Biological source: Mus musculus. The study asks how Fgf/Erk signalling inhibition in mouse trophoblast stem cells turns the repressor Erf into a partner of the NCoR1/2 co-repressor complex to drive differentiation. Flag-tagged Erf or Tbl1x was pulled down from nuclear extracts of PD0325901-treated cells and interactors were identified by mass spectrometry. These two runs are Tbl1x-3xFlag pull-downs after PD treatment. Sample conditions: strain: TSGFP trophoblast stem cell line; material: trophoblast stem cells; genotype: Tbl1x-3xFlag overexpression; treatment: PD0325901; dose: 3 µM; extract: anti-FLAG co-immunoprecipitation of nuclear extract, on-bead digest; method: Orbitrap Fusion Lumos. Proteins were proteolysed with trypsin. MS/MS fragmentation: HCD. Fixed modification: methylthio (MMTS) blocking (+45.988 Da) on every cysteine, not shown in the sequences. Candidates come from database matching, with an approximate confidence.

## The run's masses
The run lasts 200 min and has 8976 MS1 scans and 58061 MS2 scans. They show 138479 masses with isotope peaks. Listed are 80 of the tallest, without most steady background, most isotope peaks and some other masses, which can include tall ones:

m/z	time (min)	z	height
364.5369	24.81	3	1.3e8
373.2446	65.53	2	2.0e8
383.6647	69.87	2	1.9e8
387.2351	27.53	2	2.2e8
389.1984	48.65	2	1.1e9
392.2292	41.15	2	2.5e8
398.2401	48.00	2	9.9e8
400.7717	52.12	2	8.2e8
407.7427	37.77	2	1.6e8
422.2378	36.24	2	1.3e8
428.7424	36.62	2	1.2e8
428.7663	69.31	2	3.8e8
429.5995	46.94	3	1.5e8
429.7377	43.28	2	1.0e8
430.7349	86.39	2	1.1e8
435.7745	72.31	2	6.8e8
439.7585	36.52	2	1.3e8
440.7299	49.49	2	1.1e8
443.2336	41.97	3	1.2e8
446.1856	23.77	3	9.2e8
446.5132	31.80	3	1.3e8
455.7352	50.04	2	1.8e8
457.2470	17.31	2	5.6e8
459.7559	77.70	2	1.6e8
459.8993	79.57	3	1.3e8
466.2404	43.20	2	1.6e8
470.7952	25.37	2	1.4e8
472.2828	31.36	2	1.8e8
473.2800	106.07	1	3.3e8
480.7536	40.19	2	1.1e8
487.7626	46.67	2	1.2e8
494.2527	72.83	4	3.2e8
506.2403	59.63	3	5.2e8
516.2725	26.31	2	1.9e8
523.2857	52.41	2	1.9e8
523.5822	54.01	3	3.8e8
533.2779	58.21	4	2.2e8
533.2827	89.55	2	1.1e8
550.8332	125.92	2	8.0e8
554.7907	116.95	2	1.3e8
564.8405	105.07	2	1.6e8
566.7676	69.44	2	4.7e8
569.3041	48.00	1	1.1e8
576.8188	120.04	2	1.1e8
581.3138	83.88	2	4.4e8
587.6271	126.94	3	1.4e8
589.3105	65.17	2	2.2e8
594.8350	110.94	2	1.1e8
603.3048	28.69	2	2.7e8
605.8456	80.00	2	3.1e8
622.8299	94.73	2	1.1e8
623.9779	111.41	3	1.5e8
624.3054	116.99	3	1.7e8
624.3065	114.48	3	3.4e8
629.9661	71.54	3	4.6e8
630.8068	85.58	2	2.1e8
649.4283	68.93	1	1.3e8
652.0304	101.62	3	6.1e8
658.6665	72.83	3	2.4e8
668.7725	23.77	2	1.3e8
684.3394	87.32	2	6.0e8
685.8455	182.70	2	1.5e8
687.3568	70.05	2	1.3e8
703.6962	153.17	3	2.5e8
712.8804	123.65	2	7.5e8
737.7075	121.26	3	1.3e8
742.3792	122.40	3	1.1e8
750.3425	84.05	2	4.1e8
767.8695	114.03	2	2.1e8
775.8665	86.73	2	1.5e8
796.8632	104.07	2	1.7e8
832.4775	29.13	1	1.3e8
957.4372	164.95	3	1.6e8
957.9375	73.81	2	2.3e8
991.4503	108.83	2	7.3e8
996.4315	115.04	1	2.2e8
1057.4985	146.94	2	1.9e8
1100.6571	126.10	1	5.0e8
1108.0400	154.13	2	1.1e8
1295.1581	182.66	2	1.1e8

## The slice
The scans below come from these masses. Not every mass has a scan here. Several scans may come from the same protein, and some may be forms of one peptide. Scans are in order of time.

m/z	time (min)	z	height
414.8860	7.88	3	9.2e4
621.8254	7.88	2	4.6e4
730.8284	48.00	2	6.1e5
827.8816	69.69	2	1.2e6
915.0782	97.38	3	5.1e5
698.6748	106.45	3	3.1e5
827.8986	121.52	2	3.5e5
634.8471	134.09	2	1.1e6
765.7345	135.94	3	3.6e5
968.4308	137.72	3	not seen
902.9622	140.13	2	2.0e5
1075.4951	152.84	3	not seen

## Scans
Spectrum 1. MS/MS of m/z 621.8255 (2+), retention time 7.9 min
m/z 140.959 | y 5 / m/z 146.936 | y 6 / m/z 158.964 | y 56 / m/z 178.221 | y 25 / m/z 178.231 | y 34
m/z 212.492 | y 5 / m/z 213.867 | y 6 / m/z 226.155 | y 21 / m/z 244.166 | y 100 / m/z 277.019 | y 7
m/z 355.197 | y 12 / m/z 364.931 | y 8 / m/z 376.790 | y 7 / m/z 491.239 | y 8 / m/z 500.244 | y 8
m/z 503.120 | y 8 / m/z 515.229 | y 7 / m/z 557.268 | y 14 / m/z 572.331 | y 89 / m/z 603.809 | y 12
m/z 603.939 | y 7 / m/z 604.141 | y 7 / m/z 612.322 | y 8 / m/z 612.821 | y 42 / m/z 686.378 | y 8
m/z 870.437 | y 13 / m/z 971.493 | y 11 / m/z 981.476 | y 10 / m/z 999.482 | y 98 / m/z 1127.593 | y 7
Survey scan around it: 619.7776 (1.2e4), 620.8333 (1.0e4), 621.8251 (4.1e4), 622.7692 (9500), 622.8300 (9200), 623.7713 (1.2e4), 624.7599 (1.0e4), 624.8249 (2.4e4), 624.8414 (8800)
Proposed peptides:
- VREGDGQKEPK, probability 0.90
Protein: Supervillin (Svil, Q8K4L3)
Fragment ions:
- 244.166: y2
- 686.378: y6
- 557.268: b5
- 870.437: b8
- 999.482: b9
- 500.244: b9^2
- 226.155: y2-H2O
- 355.197: y3-H2O
- 981.476: b9-H2O
- 491.239: b9-H2O^2
- 971.493: a9
- 612.821: precursor-H2O^2

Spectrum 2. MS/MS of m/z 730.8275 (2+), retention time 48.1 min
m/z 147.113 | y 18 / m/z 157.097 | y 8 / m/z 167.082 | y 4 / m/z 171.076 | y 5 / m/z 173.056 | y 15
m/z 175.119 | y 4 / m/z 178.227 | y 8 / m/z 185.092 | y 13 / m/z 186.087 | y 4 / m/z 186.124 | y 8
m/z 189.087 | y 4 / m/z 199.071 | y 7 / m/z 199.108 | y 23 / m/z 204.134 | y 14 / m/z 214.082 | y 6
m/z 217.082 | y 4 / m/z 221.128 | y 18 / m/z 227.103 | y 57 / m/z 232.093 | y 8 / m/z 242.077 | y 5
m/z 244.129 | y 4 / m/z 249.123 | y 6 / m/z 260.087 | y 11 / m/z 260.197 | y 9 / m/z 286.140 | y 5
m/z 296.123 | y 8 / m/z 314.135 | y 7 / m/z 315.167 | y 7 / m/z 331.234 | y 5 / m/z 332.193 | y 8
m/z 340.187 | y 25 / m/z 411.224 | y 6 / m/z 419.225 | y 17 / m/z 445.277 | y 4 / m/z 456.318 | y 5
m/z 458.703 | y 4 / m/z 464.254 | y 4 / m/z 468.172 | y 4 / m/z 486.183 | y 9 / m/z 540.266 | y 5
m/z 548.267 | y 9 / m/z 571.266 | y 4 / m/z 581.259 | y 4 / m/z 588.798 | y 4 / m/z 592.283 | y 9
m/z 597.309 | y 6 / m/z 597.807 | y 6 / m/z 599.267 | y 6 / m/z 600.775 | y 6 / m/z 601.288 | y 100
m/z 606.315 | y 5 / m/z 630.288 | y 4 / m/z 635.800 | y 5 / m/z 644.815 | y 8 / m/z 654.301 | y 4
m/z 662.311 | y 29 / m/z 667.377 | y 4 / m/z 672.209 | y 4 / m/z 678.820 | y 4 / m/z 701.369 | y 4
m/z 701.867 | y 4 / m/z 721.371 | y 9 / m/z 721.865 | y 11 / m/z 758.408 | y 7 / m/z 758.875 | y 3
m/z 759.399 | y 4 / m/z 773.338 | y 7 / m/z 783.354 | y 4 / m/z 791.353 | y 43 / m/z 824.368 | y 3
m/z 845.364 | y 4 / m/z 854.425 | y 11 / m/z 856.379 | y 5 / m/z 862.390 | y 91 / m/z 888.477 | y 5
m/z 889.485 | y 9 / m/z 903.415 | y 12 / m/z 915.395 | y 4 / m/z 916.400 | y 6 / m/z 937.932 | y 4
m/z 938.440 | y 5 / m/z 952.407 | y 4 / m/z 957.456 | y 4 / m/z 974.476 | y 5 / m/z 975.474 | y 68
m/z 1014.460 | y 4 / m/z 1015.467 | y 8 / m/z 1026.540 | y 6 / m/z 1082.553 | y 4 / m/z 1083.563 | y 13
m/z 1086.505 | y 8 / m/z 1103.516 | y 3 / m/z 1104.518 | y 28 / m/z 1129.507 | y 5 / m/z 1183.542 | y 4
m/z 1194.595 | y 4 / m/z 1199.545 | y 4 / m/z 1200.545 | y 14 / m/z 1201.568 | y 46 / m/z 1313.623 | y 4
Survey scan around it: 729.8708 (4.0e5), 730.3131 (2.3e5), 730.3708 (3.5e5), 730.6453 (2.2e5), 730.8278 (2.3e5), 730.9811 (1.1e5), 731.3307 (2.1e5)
Proposed peptides:
- DGSPELAENESQGK, probability 0.99
Protein: Zinc finger and BTB domain containing 10 (Zbtb10, E9Q8X5)
Fragment ions:
- 147.113: y1
- 204.134: y2
- 332.193: y3
- 419.225: y4
- 548.267: y5
- 662.311: y6
- 791.353: y7
- 862.390: y8
- 975.474: y9
- 1104.518: y10
- 1201.568: y11
- 601.288: y11^2
- 173.056: b2
- 260.087: b3
- 486.183: b5
- 599.267: b6
- 186.124: y2-H2O
- 315.167: y3-NH3
- 773.338: y7-H2O
- 845.364: y8-NH3
- 957.456: y9-H2O
- 1086.505: y10-H2O
- 592.283: y11-H2O^2
- 635.800: y12-H2O^2
- 242.077: b3-H2O
- 468.172: b5-H2O
- 581.259: b6-H2O
- 232.093: a3
- 157.097: internal-SP-CO
- 167.082: internal-SP-H2O
- 185.092: internal-SP
- 186.087: internal-QG
- 189.087: internal-ES-CO
- 199.071: internal-ES-H2O
- 199.108: internal-PE-CO
- 217.082: internal-ES
- 227.103: internal-PE
- 296.123: internal-SPE-H2O
- 314.135: internal-SPE
- 340.187: internal-PEL
- 411.224: internal-PELA
- 540.266: internal-PELAE
Probable second peptide in the scan: TFQGHTNEVNAIK (2+, m/z 729.87): b2 249.123, y2 260.197, y3 331.234, y4 445.277, b5 571.266, y8 888.477, b8 915.395, b9 1014.460, y10 1082.553, b11 1199.545

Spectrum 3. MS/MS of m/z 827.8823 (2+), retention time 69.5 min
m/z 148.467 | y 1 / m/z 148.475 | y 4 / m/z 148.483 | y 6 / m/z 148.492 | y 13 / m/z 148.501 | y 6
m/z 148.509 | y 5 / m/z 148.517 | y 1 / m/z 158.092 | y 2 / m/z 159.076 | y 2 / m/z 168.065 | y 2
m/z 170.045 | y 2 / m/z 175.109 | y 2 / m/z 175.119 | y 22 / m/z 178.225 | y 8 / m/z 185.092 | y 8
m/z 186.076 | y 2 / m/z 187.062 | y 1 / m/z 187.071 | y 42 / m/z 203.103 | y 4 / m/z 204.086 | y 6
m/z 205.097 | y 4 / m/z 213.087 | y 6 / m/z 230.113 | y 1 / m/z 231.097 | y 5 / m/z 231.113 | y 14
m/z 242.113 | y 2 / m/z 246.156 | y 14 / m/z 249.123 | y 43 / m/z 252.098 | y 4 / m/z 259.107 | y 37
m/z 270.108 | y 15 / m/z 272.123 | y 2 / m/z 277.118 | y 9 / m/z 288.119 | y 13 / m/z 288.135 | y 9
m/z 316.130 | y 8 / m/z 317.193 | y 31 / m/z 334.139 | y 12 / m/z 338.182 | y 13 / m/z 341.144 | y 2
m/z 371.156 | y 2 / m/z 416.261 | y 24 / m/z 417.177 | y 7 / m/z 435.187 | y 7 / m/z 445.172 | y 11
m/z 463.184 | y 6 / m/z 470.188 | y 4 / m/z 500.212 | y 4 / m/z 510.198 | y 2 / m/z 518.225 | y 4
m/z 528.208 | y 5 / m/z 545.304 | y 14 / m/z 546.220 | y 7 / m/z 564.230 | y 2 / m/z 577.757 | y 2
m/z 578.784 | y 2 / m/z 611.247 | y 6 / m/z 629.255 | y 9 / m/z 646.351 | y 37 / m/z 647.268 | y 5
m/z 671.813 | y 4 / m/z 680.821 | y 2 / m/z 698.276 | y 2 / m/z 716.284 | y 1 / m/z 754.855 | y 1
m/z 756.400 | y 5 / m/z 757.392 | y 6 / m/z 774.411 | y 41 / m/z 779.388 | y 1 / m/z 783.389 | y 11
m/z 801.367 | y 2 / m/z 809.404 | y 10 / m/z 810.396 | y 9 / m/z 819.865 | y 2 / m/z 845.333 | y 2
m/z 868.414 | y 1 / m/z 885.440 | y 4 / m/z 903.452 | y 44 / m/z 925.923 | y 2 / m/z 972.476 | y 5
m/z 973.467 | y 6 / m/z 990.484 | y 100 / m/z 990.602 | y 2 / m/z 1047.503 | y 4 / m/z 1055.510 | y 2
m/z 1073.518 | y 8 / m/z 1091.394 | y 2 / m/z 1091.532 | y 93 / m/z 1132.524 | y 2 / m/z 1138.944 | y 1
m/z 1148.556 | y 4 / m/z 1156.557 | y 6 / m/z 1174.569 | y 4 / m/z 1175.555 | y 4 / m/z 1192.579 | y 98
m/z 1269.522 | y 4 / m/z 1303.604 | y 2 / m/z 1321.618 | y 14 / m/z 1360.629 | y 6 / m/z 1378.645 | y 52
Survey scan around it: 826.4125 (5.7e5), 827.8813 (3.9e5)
Proposed peptides:
- EFGETTSEQTEVAAR, probability 0.99
Protein: Supervillin (Svil, Q8K4L3)
Fragment ions:
- 175.119: y1
- 246.156: y2
- 317.193: y3
- 416.261: y4
- 545.304: y5
- 646.351: y6
- 774.411: y7
- 903.452: y8
- 990.484: y9
- 1091.532: y10
- 1192.579: y11
- 1321.618: y12
- 1378.645: y13
- 277.118: b2
- 334.139: b3
- 463.184: b4
- 564.230: b5
- 158.092: y1-NH3
- 756.400: y7-H2O
- 885.440: y8-H2O
- 972.476: y9-H2O
- 973.467: y9-NH3
- 1073.518: y10-H2O
- 1174.569: y11-H2O
- 1175.555: y11-NH3
- 1303.604: y12-H2O
- 1360.629: y13-H2O
- 680.821: y13-H2O^2
- 259.107: b2-H2O
- 316.130: b3-H2O
- 445.172: b4-H2O
- 546.220: b5-H2O
- 647.268: b6-H2O
- 249.123: a2
- 435.187: a4
- 159.076: internal-GE-CO
- 175.109: internal-TT-CO
- 185.092: internal-TT-H2O
- 187.071: internal-GE
- 203.103: internal-TT
- 205.097: internal-FG
- 213.087: internal-ET-H2O
- 230.113: internal-QT
- 231.097: internal-ET
- 270.108: internal-GET-H2O
- 288.119: internal-GET

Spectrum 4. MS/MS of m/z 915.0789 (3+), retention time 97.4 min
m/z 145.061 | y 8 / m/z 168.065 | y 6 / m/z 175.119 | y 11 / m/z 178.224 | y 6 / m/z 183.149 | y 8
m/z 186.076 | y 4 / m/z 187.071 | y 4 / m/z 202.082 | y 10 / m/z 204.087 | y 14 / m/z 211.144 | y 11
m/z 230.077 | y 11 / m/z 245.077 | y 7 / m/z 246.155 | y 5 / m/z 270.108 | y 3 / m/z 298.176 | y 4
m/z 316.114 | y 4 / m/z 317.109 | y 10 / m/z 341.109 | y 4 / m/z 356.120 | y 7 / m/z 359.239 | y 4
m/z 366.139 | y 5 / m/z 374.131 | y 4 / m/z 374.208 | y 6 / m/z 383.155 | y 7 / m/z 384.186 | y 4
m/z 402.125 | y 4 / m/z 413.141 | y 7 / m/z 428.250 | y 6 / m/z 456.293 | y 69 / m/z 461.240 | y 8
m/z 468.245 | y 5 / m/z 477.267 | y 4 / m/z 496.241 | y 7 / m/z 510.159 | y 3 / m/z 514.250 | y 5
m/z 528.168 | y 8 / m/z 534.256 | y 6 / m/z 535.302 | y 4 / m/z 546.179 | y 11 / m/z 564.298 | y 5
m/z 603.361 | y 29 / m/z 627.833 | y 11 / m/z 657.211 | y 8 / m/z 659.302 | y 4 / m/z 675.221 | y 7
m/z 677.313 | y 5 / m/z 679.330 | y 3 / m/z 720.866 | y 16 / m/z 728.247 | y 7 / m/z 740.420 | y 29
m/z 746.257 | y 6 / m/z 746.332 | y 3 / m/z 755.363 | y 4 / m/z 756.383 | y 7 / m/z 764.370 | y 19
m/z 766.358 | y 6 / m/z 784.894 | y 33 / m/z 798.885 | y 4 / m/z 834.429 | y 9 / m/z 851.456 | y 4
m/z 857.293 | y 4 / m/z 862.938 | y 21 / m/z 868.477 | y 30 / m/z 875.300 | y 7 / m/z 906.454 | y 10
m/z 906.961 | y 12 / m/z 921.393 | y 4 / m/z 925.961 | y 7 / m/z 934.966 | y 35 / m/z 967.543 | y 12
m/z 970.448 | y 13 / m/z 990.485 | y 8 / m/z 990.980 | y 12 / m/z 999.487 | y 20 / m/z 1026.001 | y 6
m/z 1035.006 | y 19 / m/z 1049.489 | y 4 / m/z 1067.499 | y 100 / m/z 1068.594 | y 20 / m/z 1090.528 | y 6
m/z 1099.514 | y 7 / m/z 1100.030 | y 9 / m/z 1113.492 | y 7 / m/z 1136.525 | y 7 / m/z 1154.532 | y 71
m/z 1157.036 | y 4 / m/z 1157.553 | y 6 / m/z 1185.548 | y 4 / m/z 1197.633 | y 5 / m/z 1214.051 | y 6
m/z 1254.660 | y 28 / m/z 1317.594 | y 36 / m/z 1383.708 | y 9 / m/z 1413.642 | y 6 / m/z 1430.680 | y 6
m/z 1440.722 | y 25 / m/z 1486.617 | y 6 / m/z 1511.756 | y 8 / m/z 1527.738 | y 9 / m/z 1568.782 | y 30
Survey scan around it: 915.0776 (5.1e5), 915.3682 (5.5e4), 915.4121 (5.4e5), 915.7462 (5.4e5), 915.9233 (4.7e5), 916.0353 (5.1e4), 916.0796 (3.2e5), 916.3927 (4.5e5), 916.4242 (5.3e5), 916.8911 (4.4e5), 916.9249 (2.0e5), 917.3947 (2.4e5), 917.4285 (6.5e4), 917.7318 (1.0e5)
Proposed peptides:
- SGGDGGDEAEGSGVGAGEGETVQHFPLAR, probability 0.99
Protein: Zinc finger and BTB domain containing 10 (Zbtb10, E9Q8X5)
Fragment ions:
- 175.119: y1
- 246.155: y2
- 359.239: y3
- 456.293: y4
- 603.361: y5
- 740.420: y6
- 868.477: y7
- 967.543: y8
- 1068.594: y9
- 1197.633: y10
- 1254.660: y11
- 627.833: y11^2
- 1383.708: y12
- 1440.722: y13
- 720.866: y13^2
- 1511.756: y14
- 756.383: y14^2
- 1568.782: y15
- 784.894: y15^2
- 834.429: y16^2
- 862.938: y17^2
- 906.454: y18^2
- 934.966: y19^2
- 999.487: y20^2
- 1035.006: y21^2
- 1157.036: y23^2
- 1185.548: y24^2
- 1214.051: y25^2
- 145.061: b2
- 202.082: b3
- 317.109: b4
- 374.131: b5
- 546.179: b7
- 675.221: b8
- 746.257: b9
- 875.300: b10
- 851.456: y7-NH3
- 925.961: y19-H2O^2
- 990.485: y20-H2O^2
- 990.980: y20-NH3^2
- 1026.001: y21-H2O^2
- 1090.528: y22-H2O^2
- 356.120: b5-H2O
- 413.141: b6-H2O
- 528.168: b7-H2O
- 657.211: b8-H2O
- 728.247: b9-H2O
- 857.293: b10-H2O
- 183.149: internal-PL-CO
- 187.071: internal-EG
- 211.144: internal-PL
- 230.077: internal-GGD
- 245.077: internal-DE
- 316.114: internal-DEA
- 906.961: y18^2 isotope

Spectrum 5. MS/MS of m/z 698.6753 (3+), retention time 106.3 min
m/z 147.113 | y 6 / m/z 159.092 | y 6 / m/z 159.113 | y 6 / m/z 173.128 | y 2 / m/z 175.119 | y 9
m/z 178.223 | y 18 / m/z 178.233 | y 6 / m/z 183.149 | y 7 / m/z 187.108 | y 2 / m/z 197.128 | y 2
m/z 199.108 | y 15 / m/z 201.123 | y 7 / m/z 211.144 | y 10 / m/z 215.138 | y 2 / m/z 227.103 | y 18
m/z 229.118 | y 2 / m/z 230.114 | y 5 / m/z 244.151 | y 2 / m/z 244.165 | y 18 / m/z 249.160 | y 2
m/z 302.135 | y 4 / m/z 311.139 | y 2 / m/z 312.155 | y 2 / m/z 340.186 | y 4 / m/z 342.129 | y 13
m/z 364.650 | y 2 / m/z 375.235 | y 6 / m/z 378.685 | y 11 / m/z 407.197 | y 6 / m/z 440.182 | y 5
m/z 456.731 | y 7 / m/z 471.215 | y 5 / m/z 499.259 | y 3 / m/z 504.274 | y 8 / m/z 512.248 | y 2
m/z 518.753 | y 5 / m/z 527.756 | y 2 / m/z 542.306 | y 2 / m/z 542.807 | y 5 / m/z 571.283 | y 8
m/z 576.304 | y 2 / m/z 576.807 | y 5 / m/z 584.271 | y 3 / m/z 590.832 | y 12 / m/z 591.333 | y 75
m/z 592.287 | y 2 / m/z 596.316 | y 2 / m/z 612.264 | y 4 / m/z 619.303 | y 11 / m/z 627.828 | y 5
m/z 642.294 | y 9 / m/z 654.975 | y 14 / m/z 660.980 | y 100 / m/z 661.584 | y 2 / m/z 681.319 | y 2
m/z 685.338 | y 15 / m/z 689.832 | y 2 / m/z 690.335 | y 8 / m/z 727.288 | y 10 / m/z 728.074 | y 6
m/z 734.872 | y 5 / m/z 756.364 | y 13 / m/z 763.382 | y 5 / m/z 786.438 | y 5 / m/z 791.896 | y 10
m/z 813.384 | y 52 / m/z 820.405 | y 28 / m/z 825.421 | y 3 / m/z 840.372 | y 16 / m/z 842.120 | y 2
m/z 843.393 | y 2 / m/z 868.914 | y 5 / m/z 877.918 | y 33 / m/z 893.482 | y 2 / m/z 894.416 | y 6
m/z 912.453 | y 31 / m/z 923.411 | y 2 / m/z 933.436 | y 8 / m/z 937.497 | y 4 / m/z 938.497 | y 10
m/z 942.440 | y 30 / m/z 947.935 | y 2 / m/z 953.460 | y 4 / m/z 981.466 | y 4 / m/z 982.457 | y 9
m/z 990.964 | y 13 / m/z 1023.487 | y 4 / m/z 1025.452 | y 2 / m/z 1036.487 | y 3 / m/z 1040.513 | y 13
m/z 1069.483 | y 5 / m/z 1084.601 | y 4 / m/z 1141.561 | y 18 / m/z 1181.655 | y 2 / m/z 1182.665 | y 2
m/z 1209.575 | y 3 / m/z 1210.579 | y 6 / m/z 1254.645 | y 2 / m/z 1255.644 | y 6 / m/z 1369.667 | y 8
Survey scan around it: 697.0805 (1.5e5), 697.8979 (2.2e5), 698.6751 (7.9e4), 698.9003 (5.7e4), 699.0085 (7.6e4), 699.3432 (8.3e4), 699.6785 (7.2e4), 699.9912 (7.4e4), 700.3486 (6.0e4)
Proposed peptides:
- IPEDGGGVDLTQVGHDELSR, probability 0.99
Protein: Zinc finger and BTB domain containing 10 (Zbtb10, E9Q8X5)
Fragment ions:
- 175.119: y1
- 375.235: y3
- 504.274: y4
- 619.303: y5
- 756.364: y6
- 378.685: y6^2
- 813.384: y7
- 407.197: y7^2
- 912.453: y8
- 456.731: y8^2
- 1040.513: y9
- 1141.561: y10
- 571.283: y10^2
- 1254.645: y11
- 627.828: y11^2
- 1369.667: y12
- 685.338: y12^2
- 734.872: y13^2
- 763.382: y14^2
- 791.896: y15^2
- 820.405: y16^2
- 877.918: y17^2
- 942.440: y18^2
- 990.964: y19^2
- 660.980: y19^3
- 211.144: b2
- 340.186: b3
- 840.372: b9
- 953.460: b10
- 1023.487: y9-NH3
- 512.248: y9-NH3^2
- 868.914: y17-H2O^2
- 933.436: y18-H2O^2
- 982.457: y19-NH3^2
- 1036.487: b11-H2O
- 183.149: a2
- 173.128: internal-LS-CO
- 197.128: internal-LT-H2O
- 199.108: internal-PE-CO
- 201.123: internal-LS
- 215.138: internal-LT
- 227.103: internal-PE
- 229.118: internal-DL
- 230.114: internal-TQ
- 342.129: internal-PED

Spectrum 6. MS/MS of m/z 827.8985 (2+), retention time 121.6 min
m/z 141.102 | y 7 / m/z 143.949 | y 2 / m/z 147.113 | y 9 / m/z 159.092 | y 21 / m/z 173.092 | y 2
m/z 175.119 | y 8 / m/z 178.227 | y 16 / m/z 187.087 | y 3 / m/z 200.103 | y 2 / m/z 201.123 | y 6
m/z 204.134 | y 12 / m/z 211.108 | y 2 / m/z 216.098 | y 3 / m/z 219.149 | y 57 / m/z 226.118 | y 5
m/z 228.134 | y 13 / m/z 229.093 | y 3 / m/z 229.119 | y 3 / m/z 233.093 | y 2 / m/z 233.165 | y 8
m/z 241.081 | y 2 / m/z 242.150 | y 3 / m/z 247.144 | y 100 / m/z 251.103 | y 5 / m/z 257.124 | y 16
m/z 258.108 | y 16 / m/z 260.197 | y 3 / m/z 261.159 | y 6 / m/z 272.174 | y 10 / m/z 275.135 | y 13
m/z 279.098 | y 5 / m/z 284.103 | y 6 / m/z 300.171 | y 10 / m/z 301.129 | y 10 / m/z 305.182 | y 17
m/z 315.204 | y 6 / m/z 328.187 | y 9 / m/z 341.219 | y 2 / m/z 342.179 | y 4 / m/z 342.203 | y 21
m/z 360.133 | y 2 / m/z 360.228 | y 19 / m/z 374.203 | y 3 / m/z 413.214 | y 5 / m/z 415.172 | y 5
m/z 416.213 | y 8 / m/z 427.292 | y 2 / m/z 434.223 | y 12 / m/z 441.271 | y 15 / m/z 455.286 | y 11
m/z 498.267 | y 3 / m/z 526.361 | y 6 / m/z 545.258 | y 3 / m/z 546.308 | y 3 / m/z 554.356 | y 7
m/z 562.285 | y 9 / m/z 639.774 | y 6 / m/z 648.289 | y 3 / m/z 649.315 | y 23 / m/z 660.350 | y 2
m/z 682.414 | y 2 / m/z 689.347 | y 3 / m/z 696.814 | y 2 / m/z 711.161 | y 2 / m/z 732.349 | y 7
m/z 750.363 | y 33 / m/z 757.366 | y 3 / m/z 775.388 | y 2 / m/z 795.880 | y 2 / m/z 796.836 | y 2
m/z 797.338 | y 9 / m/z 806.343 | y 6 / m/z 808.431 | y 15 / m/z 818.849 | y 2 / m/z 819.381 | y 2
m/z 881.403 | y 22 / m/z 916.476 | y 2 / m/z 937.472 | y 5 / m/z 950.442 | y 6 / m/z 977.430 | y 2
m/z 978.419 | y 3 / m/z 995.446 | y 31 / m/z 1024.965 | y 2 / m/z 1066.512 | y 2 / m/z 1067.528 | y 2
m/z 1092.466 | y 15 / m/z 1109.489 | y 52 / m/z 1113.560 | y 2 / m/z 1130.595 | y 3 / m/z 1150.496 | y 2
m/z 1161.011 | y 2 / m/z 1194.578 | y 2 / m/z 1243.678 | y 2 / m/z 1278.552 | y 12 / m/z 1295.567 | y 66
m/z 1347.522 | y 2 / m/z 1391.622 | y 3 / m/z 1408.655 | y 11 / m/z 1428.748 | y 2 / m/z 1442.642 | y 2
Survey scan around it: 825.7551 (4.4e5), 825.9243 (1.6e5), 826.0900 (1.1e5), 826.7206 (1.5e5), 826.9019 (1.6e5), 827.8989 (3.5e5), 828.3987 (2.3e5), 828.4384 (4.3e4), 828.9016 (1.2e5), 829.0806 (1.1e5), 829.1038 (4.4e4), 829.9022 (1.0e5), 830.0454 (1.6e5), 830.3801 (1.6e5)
Proposed peptides:
- VFIWNNMTSQETGK, probability 0.99
Protein: Zinc finger and BTB domain containing 10 (Zbtb10, E9Q8X5)
Fragment ions:
- 147.113: y1
- 204.134: y2
- 305.182: y3
- 434.223: y4
- 562.285: y5
- 649.315: y6
- 750.363: y7
- 881.403: y8
- 995.446: y9
- 1109.489: y10
- 1295.567: y11
- 648.289: y11^2
- 1408.655: y12
- 247.144: b2
- 360.228: b3
- 546.308: b4
- 660.350: b5
- 416.213: y4-H2O
- 545.258: y5-NH3
- 732.349: y7-H2O
- 977.430: y9-H2O
- 978.419: y9-NH3
- 1092.466: y10-NH3
- 1278.552: y11-NH3
- 639.774: y11-NH3^2
- 1391.622: y12-NH3
- 757.366: b6-NH3
- 219.149: a2
- 819.381: precursor-NH3^2
- 216.098: internal-SQ
- 229.093: internal-NN
- 233.165: internal-FI-CO
- 258.108: internal-QE
- 261.159: internal-FI
- 272.174: internal-IW-CO
- 300.171: internal-IW
- 301.129: internal-WN
- 360.133: internal-NNM
- 415.172: internal-WNN
- 159.092: Imm-W

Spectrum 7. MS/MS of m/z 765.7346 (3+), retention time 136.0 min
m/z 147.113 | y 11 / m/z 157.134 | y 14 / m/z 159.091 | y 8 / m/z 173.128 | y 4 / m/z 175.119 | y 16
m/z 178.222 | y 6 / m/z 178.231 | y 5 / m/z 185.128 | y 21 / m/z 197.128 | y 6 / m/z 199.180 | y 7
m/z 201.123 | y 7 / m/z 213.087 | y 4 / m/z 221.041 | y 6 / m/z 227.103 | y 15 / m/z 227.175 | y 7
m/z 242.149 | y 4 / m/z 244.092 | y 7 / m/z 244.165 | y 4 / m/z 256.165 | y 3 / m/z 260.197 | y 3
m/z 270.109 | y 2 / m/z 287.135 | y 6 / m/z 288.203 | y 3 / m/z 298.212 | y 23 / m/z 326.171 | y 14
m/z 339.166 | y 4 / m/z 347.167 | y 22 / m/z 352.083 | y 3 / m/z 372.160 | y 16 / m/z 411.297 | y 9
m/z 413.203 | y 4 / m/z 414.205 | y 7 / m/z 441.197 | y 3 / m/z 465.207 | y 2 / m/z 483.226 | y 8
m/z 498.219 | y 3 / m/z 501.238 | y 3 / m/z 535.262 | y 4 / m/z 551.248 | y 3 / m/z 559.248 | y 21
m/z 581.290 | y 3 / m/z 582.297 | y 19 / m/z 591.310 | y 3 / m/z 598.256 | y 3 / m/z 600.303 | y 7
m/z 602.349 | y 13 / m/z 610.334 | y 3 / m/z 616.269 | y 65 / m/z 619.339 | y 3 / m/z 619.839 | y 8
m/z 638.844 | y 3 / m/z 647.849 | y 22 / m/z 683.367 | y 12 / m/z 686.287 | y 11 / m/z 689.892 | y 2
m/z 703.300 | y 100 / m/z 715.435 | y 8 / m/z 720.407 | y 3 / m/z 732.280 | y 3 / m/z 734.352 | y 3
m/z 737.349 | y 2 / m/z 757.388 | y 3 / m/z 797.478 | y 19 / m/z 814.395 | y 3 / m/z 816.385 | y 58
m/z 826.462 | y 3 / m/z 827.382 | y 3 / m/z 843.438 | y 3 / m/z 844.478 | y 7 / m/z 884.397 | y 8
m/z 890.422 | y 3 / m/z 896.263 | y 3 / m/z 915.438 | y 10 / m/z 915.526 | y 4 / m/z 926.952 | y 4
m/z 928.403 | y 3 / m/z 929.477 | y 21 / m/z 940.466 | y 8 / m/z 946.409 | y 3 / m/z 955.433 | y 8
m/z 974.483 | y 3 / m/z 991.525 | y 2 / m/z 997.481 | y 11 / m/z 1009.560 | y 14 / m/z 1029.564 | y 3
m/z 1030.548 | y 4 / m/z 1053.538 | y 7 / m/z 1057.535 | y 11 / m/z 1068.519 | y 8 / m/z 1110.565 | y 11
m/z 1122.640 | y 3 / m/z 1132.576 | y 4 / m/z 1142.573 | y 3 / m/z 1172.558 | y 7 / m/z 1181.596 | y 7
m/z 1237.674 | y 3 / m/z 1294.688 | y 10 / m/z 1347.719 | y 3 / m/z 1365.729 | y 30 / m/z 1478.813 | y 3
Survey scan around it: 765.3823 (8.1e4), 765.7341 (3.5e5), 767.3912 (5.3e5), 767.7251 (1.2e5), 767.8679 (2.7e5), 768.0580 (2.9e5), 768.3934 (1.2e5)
Proposed peptides:
- ALLIKEEPDLDGALLSGPDGDR isolated at M+1, probability 0.99
Protein: Zinc finger and BTB domain containing 10 (Zbtb10, E9Q8X5)
Fragment ions:
- 175.119: y1
- 347.167: y3
- 559.248: y5
- 616.269: y6
- 703.300: y7
- 816.385: y8
- 929.477: y9
- 1057.535: y11
- 1172.558: y12
- 185.128: b2
- 298.212: b3
- 411.297: b4
- 797.478: b7
- 1009.560: b9
- 1122.640: b10
- 1237.674: b11
- 619.339: b11^2
- 1294.688: b12
- 647.849: b12^2
- 1365.729: b13
- 683.367: b13^2
- 1478.813: b14
- 598.256: y6-H2O
- 610.334: b11-H2O^2
- 638.844: b12-H2O^2
- 1347.719: b13-H2O
- 157.134: a2
- 173.128: internal-LS-CO
- 199.180: internal-LL-CO
- 201.123: internal-LS
- 213.087: internal-PD
- 227.103: internal-EP
- 227.175: internal-LL
- 242.149: internal-GAL
- 244.092: internal-DGA
- 270.109: internal-GPD
- 326.171: internal-PDL
- 441.197: internal-PDLD
- 498.219: internal-PDLDG
- 619.839: b11^2 isotope

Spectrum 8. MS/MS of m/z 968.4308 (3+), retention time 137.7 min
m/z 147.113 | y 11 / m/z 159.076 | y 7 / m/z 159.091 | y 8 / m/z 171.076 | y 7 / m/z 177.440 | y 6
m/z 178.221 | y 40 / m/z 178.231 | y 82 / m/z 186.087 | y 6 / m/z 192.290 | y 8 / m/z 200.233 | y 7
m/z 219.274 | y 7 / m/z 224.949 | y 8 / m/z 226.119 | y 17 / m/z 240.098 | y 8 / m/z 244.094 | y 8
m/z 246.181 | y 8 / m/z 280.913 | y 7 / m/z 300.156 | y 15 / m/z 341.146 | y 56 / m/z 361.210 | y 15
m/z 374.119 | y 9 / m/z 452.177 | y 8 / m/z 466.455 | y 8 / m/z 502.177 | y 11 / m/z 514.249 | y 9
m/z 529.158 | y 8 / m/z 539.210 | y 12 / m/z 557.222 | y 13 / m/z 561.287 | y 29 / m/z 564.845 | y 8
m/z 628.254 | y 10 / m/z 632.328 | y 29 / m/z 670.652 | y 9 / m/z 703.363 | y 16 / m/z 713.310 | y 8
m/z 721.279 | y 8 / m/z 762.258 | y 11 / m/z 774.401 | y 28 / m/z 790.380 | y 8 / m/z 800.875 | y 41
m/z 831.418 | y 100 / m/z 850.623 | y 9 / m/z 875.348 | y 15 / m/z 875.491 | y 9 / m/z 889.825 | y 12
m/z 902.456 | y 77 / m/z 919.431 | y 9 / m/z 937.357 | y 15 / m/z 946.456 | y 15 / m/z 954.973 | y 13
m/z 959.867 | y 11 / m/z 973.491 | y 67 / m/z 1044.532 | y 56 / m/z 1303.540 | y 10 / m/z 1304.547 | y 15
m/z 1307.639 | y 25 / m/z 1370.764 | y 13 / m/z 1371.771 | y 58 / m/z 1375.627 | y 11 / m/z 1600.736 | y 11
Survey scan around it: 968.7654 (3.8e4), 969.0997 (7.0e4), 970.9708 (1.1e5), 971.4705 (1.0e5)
Proposed peptides:
- GADEEMELEGLEPQDSEAAAGAAAAEDVK, probability 0.99
Protein: Zinc finger and BTB domain containing 10 (Zbtb10, E9Q8X5)
Fragment ions:
- 147.113: y1
- 246.181: y2
- 361.210: y3
- 561.287: y5
- 632.328: y6
- 703.363: y7
- 774.401: y8
- 831.418: y9
- 902.456: y10
- 973.491: y11
- 1044.532: y12
- 1375.627: y15
- 1600.736: y17
- 800.875: y17^2
- 244.094: b3
- 502.177: b5
- 762.258: b7
- 875.348: b8
- 1303.540: b12
- 514.249: y12-NH3^2
- 226.119: internal-PQ
- 300.156: internal-LEG
- 341.146: internal-PQD
- 374.119: internal-DEE
- 557.222: internal-PQDSE
- 628.254: internal-PQDSEA

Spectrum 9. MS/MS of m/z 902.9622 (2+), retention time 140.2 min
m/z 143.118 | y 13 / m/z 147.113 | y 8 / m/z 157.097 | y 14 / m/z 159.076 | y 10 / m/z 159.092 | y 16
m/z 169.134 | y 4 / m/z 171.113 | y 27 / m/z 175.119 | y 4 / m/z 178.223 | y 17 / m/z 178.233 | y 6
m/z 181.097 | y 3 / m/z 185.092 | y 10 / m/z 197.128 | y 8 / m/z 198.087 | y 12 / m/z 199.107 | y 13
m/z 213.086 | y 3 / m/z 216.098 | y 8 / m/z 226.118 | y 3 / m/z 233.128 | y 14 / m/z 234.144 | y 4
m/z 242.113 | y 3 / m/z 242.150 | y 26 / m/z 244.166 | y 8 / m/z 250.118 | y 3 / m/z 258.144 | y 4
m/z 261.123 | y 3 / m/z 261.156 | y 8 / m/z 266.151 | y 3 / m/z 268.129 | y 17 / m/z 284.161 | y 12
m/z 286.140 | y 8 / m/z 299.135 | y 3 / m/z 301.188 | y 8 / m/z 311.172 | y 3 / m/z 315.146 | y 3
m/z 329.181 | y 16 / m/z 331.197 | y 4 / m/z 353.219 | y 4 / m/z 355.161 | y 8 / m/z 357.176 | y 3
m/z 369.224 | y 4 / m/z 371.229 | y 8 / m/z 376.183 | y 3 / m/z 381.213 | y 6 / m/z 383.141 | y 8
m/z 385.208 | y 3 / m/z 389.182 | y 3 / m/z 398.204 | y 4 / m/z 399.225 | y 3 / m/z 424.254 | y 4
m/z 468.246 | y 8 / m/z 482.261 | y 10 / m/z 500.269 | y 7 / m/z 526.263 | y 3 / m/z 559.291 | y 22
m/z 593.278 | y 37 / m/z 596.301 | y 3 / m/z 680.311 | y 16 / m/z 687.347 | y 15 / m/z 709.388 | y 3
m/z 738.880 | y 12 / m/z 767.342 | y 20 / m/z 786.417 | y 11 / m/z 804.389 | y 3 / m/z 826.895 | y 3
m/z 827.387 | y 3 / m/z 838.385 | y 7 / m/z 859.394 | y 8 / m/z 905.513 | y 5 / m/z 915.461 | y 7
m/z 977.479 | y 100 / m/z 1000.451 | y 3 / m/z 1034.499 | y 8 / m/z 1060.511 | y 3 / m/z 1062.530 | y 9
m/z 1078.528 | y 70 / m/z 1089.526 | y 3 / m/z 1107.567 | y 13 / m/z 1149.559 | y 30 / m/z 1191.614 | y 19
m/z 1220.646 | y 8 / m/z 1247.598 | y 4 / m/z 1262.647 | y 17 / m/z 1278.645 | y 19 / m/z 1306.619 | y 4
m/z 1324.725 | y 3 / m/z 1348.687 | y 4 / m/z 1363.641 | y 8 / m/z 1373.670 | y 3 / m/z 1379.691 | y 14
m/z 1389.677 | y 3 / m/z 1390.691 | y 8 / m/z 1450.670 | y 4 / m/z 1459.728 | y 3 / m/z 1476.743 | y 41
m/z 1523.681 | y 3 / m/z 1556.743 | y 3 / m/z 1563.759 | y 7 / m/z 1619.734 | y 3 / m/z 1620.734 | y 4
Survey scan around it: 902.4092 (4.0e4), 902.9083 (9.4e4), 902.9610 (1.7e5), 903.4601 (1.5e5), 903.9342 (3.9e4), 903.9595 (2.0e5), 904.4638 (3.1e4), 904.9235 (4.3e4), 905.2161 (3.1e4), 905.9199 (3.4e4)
Proposed peptides:
- GLASPTSITPISSPLCSK, probability 0.99
Protein: Supervillin (Svil, Q8K4L3)
Fragment ions:
- 147.113: y1
- 234.144: y2
- 383.141: y3
- 593.278: y5
- 680.311: y6
- 767.342: y7
- 977.479: y9
- 1078.528: y10
- 1191.614: y11
- 1278.645: y12
- 1379.691: y13
- 1476.743: y14
- 738.880: y14^2
- 171.113: b2
- 242.150: b3
- 329.181: b4
- 1060.511: y10-H2O
- 1459.728: y14-NH3
- 311.172: b4-H2O
- 709.388: b8-H2O
- 143.118: a2
- 301.188: a4
- 157.097: internal-SP-CO
- 159.076: internal-AS
- 181.097: internal-PT-H2O
- 185.092: internal-SP
- 199.107: internal-PT
- 268.129: internal-SPT-H2O
- 286.140: internal-SPT
- 357.176: internal-ASPT
- 385.208: internal-PISS
- 399.225: internal-PTSI
- 482.261: internal-PISSP
- 500.269: internal-PTSIT

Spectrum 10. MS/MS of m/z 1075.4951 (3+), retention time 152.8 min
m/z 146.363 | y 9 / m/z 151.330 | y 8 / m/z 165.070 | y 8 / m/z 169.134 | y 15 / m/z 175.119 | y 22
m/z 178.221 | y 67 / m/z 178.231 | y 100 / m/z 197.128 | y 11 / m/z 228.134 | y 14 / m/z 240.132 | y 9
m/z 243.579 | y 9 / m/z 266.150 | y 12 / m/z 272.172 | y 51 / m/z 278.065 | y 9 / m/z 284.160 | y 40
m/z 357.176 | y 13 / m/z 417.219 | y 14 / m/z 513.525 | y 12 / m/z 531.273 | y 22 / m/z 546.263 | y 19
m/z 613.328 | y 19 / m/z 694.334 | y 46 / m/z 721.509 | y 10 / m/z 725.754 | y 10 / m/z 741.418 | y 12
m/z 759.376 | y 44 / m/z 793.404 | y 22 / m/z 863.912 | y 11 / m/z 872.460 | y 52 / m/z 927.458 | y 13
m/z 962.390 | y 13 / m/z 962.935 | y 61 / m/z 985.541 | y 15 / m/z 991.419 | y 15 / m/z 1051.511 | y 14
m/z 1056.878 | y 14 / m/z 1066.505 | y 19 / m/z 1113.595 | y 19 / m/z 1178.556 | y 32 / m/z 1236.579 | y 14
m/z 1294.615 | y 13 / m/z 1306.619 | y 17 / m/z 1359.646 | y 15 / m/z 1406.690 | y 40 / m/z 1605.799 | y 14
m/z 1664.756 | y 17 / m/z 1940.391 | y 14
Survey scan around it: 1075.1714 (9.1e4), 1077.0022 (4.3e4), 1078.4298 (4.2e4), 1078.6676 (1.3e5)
Proposed peptides:
- TSLVASQDCTPLGSNMSDQEQLLNVENQR isolated at M+1, probability 0.90
Protein: Supervillin (Svil, Q8K4L3)
Fragment ions:
- 175.119: y1
- 417.219: y3
- 546.263: y4
- 759.376: y6
- 872.460: y7
- 985.541: y8
- 1113.595: y9
- 284.160: b3-H2O

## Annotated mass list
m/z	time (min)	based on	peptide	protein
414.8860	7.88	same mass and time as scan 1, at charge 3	VREGDGQKEPK	Svil
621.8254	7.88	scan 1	VREGDGQKEPK	Svil
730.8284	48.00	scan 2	DGSPELAENESQGK	Zbtb10
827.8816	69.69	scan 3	EFGETTSEQTEVAAR	Svil
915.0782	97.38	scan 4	SGGDGGDEAEGSGVGAGEGETVQHFPLAR	Zbtb10
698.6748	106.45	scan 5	IPEDGGGVDLTQVGHDELSR	Zbtb10
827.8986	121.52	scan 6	VFIWNNMTSQETGK	Zbtb10
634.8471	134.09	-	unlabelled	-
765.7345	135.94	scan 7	ALLIKEEPDLDGALLSGPDGDR isolated at M+1	Zbtb10
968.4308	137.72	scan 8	GADEEMELEGLEPQDSEAAAGAAAAEDVK	Zbtb10
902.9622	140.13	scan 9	GLASPTSITPISSPLCSK	Svil
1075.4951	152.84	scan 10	TSLVASQDCTPLGSNMSDQEQLLNVENQR isolated at M+1	Svil

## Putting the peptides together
- Scans 1, 3, 9 and 10: 4 peptides of Supervillin (Svil, Q8K4L3). These scans cover residues 170-198, 942-952, 1014-1028 and 1178-1195 of its 2170 residues.
- Scans 2, 4, 5, 6, 7 and 8: 6 peptides of Zinc finger and BTB domain containing 10 (Zbtb10, E9Q8X5). These scans cover residues 58-86, 203-231, 271-290, 535-548, 551-564 and 605-626 of its 861 residues.